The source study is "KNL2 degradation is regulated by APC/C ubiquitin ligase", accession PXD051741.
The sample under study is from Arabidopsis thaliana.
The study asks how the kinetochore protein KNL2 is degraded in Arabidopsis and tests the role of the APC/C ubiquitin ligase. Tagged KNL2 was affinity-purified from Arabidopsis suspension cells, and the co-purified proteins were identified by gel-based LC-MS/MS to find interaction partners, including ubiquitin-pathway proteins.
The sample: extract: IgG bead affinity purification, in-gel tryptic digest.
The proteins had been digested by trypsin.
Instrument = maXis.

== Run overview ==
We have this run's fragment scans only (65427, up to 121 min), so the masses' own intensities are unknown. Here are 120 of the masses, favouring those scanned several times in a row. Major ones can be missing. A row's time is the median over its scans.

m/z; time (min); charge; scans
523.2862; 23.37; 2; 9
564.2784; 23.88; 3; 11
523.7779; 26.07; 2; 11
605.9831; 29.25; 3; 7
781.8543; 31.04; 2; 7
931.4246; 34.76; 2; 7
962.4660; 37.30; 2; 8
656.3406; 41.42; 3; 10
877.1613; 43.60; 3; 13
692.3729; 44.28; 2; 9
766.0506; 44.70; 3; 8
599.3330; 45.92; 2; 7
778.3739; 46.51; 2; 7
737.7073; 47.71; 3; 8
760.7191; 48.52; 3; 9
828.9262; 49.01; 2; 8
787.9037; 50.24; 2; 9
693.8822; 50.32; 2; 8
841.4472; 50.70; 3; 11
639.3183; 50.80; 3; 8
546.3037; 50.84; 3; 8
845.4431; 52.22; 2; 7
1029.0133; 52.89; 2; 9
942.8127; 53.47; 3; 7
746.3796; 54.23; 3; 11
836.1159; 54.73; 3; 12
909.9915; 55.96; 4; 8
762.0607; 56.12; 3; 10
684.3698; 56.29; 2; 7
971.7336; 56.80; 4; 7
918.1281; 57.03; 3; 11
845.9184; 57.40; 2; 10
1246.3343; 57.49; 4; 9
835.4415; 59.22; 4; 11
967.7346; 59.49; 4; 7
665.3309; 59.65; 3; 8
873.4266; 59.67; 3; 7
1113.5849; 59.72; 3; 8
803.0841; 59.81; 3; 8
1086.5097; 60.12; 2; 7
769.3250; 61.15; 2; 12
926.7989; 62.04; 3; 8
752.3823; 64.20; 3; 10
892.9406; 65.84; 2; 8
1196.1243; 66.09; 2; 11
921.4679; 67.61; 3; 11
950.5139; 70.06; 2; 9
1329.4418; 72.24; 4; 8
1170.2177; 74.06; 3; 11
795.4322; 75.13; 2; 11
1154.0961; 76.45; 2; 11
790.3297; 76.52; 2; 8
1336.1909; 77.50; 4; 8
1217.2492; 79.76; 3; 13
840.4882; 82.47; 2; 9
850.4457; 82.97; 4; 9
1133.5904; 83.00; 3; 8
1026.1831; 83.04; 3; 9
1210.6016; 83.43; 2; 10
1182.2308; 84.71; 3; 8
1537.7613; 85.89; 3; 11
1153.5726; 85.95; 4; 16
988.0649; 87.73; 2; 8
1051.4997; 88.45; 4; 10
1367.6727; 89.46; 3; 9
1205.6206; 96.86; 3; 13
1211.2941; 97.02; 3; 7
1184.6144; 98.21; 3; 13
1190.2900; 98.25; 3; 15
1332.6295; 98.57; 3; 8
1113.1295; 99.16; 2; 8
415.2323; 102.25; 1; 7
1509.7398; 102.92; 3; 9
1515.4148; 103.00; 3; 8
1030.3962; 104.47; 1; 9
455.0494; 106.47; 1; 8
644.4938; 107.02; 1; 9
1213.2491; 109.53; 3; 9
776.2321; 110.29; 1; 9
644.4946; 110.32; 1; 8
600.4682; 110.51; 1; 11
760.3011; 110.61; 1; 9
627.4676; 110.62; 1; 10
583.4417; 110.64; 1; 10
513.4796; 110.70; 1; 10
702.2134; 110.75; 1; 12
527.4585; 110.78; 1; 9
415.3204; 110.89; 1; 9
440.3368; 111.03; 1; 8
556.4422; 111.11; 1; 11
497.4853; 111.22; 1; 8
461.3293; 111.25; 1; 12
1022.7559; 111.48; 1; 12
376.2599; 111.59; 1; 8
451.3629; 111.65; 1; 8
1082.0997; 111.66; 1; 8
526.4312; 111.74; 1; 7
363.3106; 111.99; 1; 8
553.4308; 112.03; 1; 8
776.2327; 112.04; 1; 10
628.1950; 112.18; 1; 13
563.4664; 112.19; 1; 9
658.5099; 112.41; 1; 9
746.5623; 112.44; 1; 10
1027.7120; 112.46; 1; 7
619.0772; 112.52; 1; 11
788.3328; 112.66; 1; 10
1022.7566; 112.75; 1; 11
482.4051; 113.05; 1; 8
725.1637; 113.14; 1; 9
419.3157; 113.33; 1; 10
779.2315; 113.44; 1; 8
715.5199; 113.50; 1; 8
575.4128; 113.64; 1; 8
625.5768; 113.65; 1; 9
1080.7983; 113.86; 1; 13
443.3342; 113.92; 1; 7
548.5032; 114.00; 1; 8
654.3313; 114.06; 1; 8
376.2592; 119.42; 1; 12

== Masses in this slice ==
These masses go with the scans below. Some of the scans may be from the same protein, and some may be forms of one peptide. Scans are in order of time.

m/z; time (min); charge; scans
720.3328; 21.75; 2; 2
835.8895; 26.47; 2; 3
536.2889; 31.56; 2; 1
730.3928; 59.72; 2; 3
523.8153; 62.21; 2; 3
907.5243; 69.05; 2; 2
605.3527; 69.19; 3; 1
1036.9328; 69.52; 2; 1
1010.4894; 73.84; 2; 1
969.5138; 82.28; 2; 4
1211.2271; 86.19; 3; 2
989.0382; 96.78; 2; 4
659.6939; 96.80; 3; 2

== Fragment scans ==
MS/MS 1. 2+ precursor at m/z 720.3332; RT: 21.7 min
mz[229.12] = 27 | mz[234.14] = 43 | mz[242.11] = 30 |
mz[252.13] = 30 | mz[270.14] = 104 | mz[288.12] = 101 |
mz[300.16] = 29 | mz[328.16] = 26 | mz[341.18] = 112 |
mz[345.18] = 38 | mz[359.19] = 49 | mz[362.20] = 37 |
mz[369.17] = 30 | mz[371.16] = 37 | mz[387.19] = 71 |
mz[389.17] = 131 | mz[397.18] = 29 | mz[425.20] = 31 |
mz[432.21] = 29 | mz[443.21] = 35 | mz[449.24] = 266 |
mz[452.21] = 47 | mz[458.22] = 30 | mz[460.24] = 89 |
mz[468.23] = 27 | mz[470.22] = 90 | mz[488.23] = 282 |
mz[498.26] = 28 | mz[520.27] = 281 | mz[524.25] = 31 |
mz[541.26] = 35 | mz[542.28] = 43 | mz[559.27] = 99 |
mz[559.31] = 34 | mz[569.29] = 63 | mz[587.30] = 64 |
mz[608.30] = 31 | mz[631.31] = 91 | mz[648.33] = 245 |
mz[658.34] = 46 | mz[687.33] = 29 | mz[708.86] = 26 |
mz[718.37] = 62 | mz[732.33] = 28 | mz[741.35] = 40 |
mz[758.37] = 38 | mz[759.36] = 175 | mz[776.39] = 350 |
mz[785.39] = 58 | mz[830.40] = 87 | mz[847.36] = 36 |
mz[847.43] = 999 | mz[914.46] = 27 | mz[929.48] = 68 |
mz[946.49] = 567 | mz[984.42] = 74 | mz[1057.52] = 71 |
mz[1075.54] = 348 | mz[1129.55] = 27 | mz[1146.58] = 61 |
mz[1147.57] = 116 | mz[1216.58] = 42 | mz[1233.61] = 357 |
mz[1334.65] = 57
Explained peaks:
mz,ion
732.33,y6
847.36,y7 +D
984.42,y8 +H
Call: IENVHDEEAPMR
Confidence: strong, 90%
From: Probable splicing factor 3A subunit 1 (At1g14650, Q8RXF1)

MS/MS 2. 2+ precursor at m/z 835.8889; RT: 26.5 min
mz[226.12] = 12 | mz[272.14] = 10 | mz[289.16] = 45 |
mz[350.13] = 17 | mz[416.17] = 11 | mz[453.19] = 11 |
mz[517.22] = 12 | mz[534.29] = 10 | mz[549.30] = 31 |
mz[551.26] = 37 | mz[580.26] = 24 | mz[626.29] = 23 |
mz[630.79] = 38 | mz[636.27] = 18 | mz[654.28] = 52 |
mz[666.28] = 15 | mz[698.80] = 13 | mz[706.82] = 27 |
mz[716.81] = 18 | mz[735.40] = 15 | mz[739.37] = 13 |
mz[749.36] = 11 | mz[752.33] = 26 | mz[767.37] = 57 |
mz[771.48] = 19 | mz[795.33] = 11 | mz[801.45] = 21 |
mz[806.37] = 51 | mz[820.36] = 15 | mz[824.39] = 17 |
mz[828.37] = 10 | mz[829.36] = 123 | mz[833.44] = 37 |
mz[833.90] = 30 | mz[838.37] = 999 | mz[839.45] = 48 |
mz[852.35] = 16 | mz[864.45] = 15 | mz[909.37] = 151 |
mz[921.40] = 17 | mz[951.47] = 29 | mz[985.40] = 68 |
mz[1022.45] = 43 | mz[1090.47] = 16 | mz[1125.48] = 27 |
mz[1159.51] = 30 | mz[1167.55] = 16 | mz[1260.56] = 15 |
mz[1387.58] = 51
Explained peaks:
mz,ion
549.30,y5
735.40,y7 +SV
864.45,y8 +E
951.47,y9 +S
1167.55,y11 +SE
Call: LSSSESESESVSSSIR
Confidence: strong, 90%
From: EMB2656 (AXX17_At5g34770, A0A178U6Q6)

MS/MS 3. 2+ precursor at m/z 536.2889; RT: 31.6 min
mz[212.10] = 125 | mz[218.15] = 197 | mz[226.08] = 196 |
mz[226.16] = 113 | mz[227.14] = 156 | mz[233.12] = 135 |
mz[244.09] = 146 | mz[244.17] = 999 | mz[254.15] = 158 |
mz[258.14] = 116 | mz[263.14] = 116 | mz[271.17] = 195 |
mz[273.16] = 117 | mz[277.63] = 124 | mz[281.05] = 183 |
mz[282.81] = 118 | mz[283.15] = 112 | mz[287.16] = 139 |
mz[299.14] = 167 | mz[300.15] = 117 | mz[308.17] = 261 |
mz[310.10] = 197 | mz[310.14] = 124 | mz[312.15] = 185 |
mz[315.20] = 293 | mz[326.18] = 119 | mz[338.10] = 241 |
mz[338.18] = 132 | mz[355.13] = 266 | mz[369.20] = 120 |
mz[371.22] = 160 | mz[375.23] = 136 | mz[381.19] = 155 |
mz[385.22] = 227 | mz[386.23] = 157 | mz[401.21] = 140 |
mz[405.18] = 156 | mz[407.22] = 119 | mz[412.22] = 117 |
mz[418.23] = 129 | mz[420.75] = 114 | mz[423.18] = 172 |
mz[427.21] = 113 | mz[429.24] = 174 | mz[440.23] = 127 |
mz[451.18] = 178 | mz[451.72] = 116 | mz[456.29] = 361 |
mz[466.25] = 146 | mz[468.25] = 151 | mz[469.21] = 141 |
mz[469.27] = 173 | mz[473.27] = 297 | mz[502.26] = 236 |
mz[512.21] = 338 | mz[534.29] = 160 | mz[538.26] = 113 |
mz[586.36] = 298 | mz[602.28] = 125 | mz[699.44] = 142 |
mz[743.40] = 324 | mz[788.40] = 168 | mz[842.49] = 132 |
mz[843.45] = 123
Explained peaks:
mz,ion
244.17,y2 +PK
315.20,y3 +A
386.23,y4 +A
473.27,y5 +S
586.36,y6 +L
699.44,y7 +L
244.09,b2 +EN
226.16,y2-H2O
227.14,y2-NH3
226.08,b2-H2O
355.13,b3-H2O
Call: ENELLSAAPK
Confidence: very strong, 99%
From: Serrate RNA effector molecule (SE, Q9ZVD0)

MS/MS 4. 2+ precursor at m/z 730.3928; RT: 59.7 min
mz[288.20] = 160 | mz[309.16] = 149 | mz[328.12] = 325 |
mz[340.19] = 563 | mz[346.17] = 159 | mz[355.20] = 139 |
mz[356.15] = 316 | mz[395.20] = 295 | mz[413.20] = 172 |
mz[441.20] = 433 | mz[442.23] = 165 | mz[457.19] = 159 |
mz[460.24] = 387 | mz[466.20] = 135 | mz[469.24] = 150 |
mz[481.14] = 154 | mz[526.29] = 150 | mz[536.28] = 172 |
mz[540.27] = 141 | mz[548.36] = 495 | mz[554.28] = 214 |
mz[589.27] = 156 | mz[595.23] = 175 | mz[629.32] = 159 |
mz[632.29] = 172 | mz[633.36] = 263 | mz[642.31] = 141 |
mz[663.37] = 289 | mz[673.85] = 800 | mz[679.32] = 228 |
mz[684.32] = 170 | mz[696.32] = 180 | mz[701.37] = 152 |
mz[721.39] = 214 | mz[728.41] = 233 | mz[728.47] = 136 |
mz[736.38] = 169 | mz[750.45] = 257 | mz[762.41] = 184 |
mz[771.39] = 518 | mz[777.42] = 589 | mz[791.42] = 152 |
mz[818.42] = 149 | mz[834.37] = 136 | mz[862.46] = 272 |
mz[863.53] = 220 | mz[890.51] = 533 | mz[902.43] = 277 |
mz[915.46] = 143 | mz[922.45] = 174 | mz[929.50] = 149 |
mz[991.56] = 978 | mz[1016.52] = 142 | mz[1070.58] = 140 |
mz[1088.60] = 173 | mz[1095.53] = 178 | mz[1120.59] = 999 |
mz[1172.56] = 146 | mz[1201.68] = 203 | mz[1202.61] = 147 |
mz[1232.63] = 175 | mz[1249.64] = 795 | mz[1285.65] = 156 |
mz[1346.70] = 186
Explained peaks:
mz,ion
288.20,y2 +LR
548.36,y4 +FL
663.37,y5 +D
777.42,y6 +N
890.51,y7 +L
991.56,y8 +T
1120.59,y9 +E
1249.64,y10 +E
1346.70,y11 +P
673.85,y11++
340.19,b3 +LPE
1172.56,b10
1285.65,b11 +L
1232.63,y10-NH3
721.39,precursor-H2O++
356.15,int PEE
Call: LPEETLNDFLLR
Confidence: very strong, 99%
From: AT4g27450/F27G19_50 (At4g27450, Q93V62)

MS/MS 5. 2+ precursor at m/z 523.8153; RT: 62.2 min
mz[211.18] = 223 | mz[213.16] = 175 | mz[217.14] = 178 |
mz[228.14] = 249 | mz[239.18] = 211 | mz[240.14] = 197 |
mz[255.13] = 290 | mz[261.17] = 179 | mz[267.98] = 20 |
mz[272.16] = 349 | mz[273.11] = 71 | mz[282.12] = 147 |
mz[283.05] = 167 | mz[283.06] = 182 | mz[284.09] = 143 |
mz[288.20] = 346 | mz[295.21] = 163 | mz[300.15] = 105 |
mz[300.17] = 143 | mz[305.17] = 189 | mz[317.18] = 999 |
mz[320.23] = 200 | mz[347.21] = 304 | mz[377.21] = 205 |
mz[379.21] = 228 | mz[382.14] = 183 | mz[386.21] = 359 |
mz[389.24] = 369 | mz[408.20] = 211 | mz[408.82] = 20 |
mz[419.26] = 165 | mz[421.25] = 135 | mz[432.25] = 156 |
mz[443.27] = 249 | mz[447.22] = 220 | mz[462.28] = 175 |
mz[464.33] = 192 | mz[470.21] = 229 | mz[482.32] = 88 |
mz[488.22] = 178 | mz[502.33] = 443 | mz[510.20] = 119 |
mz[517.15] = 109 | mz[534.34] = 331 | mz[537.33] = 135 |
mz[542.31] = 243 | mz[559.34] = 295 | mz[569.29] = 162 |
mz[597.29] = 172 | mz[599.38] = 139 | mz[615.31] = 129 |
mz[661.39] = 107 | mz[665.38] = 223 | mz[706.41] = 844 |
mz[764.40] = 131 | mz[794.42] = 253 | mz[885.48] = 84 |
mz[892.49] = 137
Explained peaks:
mz,ion
389.24,y3 +LEK
502.33,y4 +L
559.34,y5 +G
706.41,y6 +F
228.14,b3 +GLG
542.31,y5-NH3
Call: GLGLFGLLEK
Confidence: moderate, 70%
From: EMB2656 (AXX17_At5g34770, A0A178U6Q6), if the peptide is right

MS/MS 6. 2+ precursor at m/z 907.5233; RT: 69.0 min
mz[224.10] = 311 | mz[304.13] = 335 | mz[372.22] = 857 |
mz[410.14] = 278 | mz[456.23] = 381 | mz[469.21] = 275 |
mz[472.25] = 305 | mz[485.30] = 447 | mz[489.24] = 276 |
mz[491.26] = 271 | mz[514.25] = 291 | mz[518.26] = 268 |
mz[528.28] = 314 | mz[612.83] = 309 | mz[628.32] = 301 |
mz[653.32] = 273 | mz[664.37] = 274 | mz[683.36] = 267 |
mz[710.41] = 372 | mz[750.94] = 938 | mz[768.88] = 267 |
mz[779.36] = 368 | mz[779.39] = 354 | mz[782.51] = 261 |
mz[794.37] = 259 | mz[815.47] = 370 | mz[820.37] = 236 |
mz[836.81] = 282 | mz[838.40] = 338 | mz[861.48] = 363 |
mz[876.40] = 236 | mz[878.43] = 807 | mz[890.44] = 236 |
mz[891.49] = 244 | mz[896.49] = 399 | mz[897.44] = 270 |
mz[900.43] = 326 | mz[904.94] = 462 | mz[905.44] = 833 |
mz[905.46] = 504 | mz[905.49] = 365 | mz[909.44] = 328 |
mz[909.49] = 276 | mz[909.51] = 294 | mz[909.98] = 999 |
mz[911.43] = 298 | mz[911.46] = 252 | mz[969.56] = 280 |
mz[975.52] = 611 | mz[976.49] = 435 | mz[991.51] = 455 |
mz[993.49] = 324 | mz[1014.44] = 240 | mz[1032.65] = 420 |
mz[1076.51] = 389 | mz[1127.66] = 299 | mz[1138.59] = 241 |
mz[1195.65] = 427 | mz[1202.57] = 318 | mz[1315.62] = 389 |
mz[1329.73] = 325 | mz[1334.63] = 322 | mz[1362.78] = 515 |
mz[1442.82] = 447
Explained peaks:
mz,ion
372.22,y4
485.30,y5 +L
782.51,y8 +ALL
1032.65,y10 +LH
750.94,y14++
815.47,y15++ +E
1329.73,b12
1442.82,b13 +L
Call: AIEPEEILHALLLPGAK
Confidence: strong, 90%
From: EMB2656 (AXX17_At5g34770, A0A178U6Q6)

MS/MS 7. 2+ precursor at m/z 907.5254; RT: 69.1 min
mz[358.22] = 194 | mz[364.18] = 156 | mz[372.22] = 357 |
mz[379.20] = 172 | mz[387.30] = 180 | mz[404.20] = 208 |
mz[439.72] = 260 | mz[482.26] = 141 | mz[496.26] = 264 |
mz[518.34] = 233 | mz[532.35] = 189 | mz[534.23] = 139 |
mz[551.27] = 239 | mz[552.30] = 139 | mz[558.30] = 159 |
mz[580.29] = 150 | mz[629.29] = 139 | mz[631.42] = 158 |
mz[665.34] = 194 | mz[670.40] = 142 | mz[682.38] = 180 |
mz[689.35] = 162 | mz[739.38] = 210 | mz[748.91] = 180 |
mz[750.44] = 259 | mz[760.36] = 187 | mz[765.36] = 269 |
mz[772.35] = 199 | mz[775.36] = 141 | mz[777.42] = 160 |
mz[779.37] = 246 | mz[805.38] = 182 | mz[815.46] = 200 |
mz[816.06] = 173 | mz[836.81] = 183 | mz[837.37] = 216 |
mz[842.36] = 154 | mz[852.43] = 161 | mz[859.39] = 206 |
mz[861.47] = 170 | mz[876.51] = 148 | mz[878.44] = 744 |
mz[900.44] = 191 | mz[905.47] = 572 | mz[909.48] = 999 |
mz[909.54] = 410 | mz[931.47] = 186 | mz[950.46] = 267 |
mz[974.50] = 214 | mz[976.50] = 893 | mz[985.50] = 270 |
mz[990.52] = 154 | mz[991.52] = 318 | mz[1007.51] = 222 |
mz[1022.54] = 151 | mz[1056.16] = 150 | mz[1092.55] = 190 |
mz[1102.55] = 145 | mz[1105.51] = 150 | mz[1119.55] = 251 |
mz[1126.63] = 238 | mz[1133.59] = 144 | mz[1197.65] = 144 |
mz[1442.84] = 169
The same precursor as scan 6 and at about the same time. The peaks in common include that scan's b13, y4 and y15++.
Explained peaks:
mz,ion
372.22,y4
815.46,y15++
1442.84,b13
Call: AIEPEEILHALLLPGAK
Confidence: weak, 60%
From: EMB2656 (AXX17_At5g34770, A0A178U6Q6), if the peptide is right

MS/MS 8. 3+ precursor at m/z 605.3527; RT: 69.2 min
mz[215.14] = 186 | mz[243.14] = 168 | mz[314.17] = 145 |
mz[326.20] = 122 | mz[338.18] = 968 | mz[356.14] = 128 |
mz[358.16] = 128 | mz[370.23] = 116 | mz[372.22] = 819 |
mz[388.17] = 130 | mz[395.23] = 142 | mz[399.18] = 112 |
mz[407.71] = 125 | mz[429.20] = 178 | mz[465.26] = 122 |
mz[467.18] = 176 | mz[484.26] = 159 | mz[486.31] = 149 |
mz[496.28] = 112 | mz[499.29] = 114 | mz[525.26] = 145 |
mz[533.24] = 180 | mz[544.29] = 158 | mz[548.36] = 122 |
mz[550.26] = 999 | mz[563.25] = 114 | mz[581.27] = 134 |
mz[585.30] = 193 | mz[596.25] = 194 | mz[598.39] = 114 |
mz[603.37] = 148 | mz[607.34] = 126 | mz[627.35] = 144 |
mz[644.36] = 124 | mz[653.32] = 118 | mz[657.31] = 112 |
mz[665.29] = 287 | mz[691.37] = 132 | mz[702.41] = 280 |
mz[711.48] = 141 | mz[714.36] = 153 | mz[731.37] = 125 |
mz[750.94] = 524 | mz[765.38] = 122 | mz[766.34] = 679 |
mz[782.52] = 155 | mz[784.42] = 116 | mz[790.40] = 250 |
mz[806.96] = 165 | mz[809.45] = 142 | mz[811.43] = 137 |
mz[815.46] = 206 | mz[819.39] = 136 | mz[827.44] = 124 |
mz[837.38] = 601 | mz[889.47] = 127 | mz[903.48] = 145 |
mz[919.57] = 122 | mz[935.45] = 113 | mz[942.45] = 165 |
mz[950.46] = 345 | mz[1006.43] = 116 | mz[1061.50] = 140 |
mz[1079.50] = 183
The same neutral mass as scan 6, at another charge and at about the same time. Shared peaks include scan 6's y4, y8, y14++ and y15++.
Explained peaks:
mz,ion
372.22,y4
598.39,y6 +LL
711.48,y7 +L
782.52,y8 +A
919.57,y9 +H
702.41,y13++
750.94,y14++ +P
815.46,y15++ +E
314.17,b3 +AIE
806.96,y15-NH3++
356.14,int EPE
Call: AIEPEEILHALLLPGAK
Confidence: very strong, 99%
From: EMB2656 (AXX17_At5g34770, A0A178U6Q6)

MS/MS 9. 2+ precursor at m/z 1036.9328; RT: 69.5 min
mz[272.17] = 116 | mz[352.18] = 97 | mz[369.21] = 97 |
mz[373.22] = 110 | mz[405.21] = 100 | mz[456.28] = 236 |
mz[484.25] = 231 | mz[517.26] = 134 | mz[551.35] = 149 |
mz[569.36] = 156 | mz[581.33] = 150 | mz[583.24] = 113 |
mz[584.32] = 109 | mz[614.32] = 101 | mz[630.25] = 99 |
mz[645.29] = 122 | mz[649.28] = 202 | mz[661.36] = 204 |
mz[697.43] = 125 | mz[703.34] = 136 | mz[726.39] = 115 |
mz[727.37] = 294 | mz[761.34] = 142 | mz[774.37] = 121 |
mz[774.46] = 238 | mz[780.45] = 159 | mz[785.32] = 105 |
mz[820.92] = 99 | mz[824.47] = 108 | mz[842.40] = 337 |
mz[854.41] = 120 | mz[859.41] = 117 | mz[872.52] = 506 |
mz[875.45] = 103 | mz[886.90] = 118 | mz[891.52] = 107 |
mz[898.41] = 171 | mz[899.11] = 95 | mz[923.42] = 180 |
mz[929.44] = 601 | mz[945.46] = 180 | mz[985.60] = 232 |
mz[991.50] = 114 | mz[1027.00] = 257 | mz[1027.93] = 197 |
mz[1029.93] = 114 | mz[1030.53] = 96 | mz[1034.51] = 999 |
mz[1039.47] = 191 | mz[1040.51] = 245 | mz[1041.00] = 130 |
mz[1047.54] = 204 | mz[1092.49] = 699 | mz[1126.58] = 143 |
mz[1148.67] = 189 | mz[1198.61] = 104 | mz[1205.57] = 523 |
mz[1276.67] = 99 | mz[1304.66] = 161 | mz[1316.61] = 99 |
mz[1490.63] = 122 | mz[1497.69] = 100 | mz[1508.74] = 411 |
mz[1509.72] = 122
Explained peaks:
mz,ion
891.52,y7
1497.69,y12
1027.93,precursor-H2O++
Call: SNSDGDSDC[Carbamidomethyl]DEFLEELLK
Confidence: weak, 60%
From: EMB2656 (AXX17_At5g34770, A0A178U6Q6), if the peptide is right

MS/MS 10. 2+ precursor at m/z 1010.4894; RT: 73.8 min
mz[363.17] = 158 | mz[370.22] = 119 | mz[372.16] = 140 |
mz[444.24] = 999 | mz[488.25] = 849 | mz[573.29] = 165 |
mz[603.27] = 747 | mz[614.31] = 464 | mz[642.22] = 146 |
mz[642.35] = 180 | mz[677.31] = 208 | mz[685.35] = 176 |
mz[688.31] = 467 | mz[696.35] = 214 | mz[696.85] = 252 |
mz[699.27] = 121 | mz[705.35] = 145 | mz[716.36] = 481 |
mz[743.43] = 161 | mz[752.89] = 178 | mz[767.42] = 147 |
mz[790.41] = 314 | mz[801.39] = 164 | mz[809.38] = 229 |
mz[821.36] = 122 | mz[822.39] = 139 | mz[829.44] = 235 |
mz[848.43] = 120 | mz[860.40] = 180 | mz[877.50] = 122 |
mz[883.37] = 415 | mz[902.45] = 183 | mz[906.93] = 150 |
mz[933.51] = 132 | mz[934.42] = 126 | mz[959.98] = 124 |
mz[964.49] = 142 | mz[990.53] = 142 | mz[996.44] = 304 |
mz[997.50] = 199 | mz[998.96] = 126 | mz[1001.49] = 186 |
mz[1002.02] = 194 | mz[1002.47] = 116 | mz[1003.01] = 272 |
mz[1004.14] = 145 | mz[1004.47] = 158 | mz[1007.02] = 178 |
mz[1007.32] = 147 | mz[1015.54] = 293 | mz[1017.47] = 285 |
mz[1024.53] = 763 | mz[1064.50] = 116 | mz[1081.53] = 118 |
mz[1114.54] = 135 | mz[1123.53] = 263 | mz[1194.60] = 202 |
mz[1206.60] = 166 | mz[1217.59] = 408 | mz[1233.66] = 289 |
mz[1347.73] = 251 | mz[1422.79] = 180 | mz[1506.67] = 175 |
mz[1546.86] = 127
Explained peaks:
mz,ion
614.31,y6
685.35,y7 +A
1024.53,y10 +PLE
642.22,b5
883.37,b7 +QI
996.44,b8 +L
1206.60,b10 +PL
1233.66,y12-NH3
1001.49,precursor-H2O++
Call: [Acetyl]-MFSSM[Oxidation]QILPLEAPPTDGK
Confidence: moderate, 80%
Alternatives: [Acetyl]-M[Oxidation]FSSMQILPLEAPPTDGK [very weak, 10%]
From: Probable splicing factor 3A subunit 1 (At1g14650, Q8RXF1)

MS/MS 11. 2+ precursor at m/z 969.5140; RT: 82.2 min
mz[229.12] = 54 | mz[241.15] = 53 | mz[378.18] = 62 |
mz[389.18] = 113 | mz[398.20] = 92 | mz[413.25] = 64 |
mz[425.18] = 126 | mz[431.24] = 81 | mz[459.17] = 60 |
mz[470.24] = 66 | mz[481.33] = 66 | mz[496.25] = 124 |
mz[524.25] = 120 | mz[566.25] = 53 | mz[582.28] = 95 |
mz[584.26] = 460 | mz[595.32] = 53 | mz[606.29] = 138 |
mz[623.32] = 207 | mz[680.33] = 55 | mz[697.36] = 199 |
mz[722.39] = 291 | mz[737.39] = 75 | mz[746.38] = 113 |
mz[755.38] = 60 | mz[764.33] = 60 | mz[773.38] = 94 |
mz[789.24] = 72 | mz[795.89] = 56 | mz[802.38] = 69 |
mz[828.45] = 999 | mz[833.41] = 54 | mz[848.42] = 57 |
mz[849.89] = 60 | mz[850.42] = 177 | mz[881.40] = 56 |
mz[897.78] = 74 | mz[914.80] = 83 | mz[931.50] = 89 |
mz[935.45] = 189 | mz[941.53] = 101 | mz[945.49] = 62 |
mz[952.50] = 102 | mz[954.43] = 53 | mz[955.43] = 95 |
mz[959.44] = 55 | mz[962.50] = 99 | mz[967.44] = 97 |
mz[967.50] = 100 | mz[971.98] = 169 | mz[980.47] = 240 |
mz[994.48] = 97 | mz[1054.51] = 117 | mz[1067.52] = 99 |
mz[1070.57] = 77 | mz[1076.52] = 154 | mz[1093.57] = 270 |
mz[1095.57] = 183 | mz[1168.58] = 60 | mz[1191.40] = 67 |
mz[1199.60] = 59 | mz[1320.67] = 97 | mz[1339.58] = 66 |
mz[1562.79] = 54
Explained peaks:
mz,ion
755.38,y6
941.53,b8
1070.57,b9 +E
980.47,y8-NH3
Call: DMVIVLRNELIMNSYK
Confidence: weak, 60%
From: Putative pectate lyase 2 (At1g11920, O65388), if the peptide is right

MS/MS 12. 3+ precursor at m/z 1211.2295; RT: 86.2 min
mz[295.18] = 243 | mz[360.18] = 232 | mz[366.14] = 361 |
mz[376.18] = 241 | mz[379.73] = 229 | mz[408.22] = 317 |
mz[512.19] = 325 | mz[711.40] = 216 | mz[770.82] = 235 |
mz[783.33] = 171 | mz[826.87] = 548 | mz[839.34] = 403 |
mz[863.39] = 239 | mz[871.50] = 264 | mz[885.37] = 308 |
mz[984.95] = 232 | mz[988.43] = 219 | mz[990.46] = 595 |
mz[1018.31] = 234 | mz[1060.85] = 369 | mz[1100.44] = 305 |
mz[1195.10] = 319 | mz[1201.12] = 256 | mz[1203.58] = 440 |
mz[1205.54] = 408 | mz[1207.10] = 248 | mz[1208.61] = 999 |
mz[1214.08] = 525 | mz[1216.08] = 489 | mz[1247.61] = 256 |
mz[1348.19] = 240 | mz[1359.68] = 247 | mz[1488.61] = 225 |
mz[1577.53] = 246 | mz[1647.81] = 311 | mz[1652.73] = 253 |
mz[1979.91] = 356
Explained peaks:
mz,ion
408.22,y3 +NFK
783.33,y6 +EDM
1652.73,y14
826.87,y14++
711.40,b7
1979.91,b18
1205.54,precursor-NH3+++
376.18,int IDF
Call: AIGQDLLSQFEDESIDFAPIDLSNTEEDMNFK
Confidence: weak, 60%
From: EMB2656 (AXX17_At5g34770, A0A178U6Q6), if the peptide is right

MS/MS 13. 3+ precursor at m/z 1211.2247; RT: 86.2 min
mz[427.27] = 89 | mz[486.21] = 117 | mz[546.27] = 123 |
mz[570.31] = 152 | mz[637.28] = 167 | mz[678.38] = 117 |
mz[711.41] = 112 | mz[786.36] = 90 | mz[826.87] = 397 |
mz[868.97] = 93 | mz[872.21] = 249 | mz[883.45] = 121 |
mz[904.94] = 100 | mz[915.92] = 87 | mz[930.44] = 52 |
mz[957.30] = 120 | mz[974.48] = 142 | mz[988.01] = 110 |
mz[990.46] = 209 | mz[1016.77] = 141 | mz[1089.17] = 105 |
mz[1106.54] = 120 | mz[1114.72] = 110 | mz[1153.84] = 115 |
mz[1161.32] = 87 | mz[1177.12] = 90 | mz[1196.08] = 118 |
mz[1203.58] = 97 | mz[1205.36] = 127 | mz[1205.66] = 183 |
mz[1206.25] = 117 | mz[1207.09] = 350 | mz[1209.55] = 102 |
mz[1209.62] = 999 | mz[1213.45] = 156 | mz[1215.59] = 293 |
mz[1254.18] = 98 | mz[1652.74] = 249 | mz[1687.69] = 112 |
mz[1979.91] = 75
Explained peaks:
mz,ion
1652.74,y14
826.87,y14++
711.41,b7
1979.91,b18
Call: AIGQDLLSQFEDESIDFAPIDLSNTEEDMNFK
Confidence: weak, 60%
From: EMB2656 (AXX17_At5g34770, A0A178U6Q6), if the peptide is right

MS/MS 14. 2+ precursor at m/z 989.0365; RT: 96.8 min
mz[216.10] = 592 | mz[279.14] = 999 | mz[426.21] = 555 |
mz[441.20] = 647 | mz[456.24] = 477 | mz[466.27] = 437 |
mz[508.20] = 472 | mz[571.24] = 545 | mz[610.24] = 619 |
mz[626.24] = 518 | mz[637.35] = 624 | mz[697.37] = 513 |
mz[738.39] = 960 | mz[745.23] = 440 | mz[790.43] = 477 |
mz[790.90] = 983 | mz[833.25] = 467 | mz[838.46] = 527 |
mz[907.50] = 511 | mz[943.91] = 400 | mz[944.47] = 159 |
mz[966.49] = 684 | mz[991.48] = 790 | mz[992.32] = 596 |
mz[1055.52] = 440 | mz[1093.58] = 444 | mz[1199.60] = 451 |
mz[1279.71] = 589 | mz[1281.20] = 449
Explained peaks:
mz,ion
637.35,y4
738.39,y5 +T
1279.71,y10
456.24,b5
Call: GLEGVELLDTLVTYLWR
Confidence: strong, 90%
From: Serrate RNA effector molecule (SE, Q9ZVD0)

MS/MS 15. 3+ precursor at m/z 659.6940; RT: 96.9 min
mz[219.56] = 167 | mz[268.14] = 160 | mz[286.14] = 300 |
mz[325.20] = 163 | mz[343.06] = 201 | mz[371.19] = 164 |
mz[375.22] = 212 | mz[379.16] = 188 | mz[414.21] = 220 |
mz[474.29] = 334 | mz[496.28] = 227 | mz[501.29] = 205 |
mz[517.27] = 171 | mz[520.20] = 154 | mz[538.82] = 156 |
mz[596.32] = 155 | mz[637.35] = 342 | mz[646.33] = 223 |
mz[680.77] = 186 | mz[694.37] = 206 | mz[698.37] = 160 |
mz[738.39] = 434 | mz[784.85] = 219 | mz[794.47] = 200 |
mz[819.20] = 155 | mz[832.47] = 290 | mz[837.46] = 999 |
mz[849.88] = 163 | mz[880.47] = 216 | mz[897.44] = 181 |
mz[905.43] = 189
Explained peaks:
mz,ion
474.29,y3 +LWR
637.35,y4 +Y
738.39,y5 +T
837.46,y6 +V
698.37,b7
Call: GLEGVELLDTLVTYLWR
Confidence: strong, 90%
From: Serrate RNA effector molecule (SE, Q9ZVD0)

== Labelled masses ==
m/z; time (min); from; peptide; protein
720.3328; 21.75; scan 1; IENVHDEEAPMR; At1g14650
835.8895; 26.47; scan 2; LSSSESESESVSSSIR; EMB2656 (A0A178U6Q6)
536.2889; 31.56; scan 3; ENELLSAAPK; SE
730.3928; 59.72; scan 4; LPEETLNDFLLR; AT4g27450/F27G19_50 (Q93V62)
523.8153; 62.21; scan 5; GLGLFGLLEK (uncertain); EMB2656 (A0A178U6Q6), if the peptide is right
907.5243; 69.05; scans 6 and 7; AIEPEEILHALLLPGAK; EMB2656 (A0A178U6Q6)
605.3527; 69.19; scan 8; AIEPEEILHALLLPGAK; EMB2656 (A0A178U6Q6)
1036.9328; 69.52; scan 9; SNSDGDSDC[Carbamidomethyl]DEFLEELLK (uncertain); EMB2656 (A0A178U6Q6), if the peptide is right
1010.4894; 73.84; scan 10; [Acetyl]-MFSSM[Oxidation]QILPLEAPPTDGK (site uncertain); At1g14650
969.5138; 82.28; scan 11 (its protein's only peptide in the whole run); DMVIVLRNELIMNSYK (uncertain); At1g11920, if the peptide is right (rests on one peptide)
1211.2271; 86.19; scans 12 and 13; AIGQDLLSQFEDESIDFAPIDLSNTEEDMNFK (uncertain); EMB2656 (A0A178U6Q6), if the peptide is right
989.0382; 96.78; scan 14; GLEGVELLDTLVTYLWR; SE
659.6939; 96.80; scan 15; GLEGVELLDTLVTYLWR; SE

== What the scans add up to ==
- Scans 1 and 10: 2 peptides of Probable splicing factor 3A subunit 1 (At1g14650, Q8RXF1). These scans cover residues 1-18 and 379-390 of its 785 residues.
- Scans 2, 6 and 8: 2 peptides of EMB2656 (AXX17_At5g34770, A0A178U6Q6). These scans cover residues 49-64 and 564-580 of its 1054 residues. Scans 5, 7, 9, 12 and 13 may belong here too.
- Scans 3, 14 and 15: 2 peptides of Serrate RNA effector molecule (SE, Q9ZVD0). These scans cover residues 319-328 and 396-412 of its 720 residues.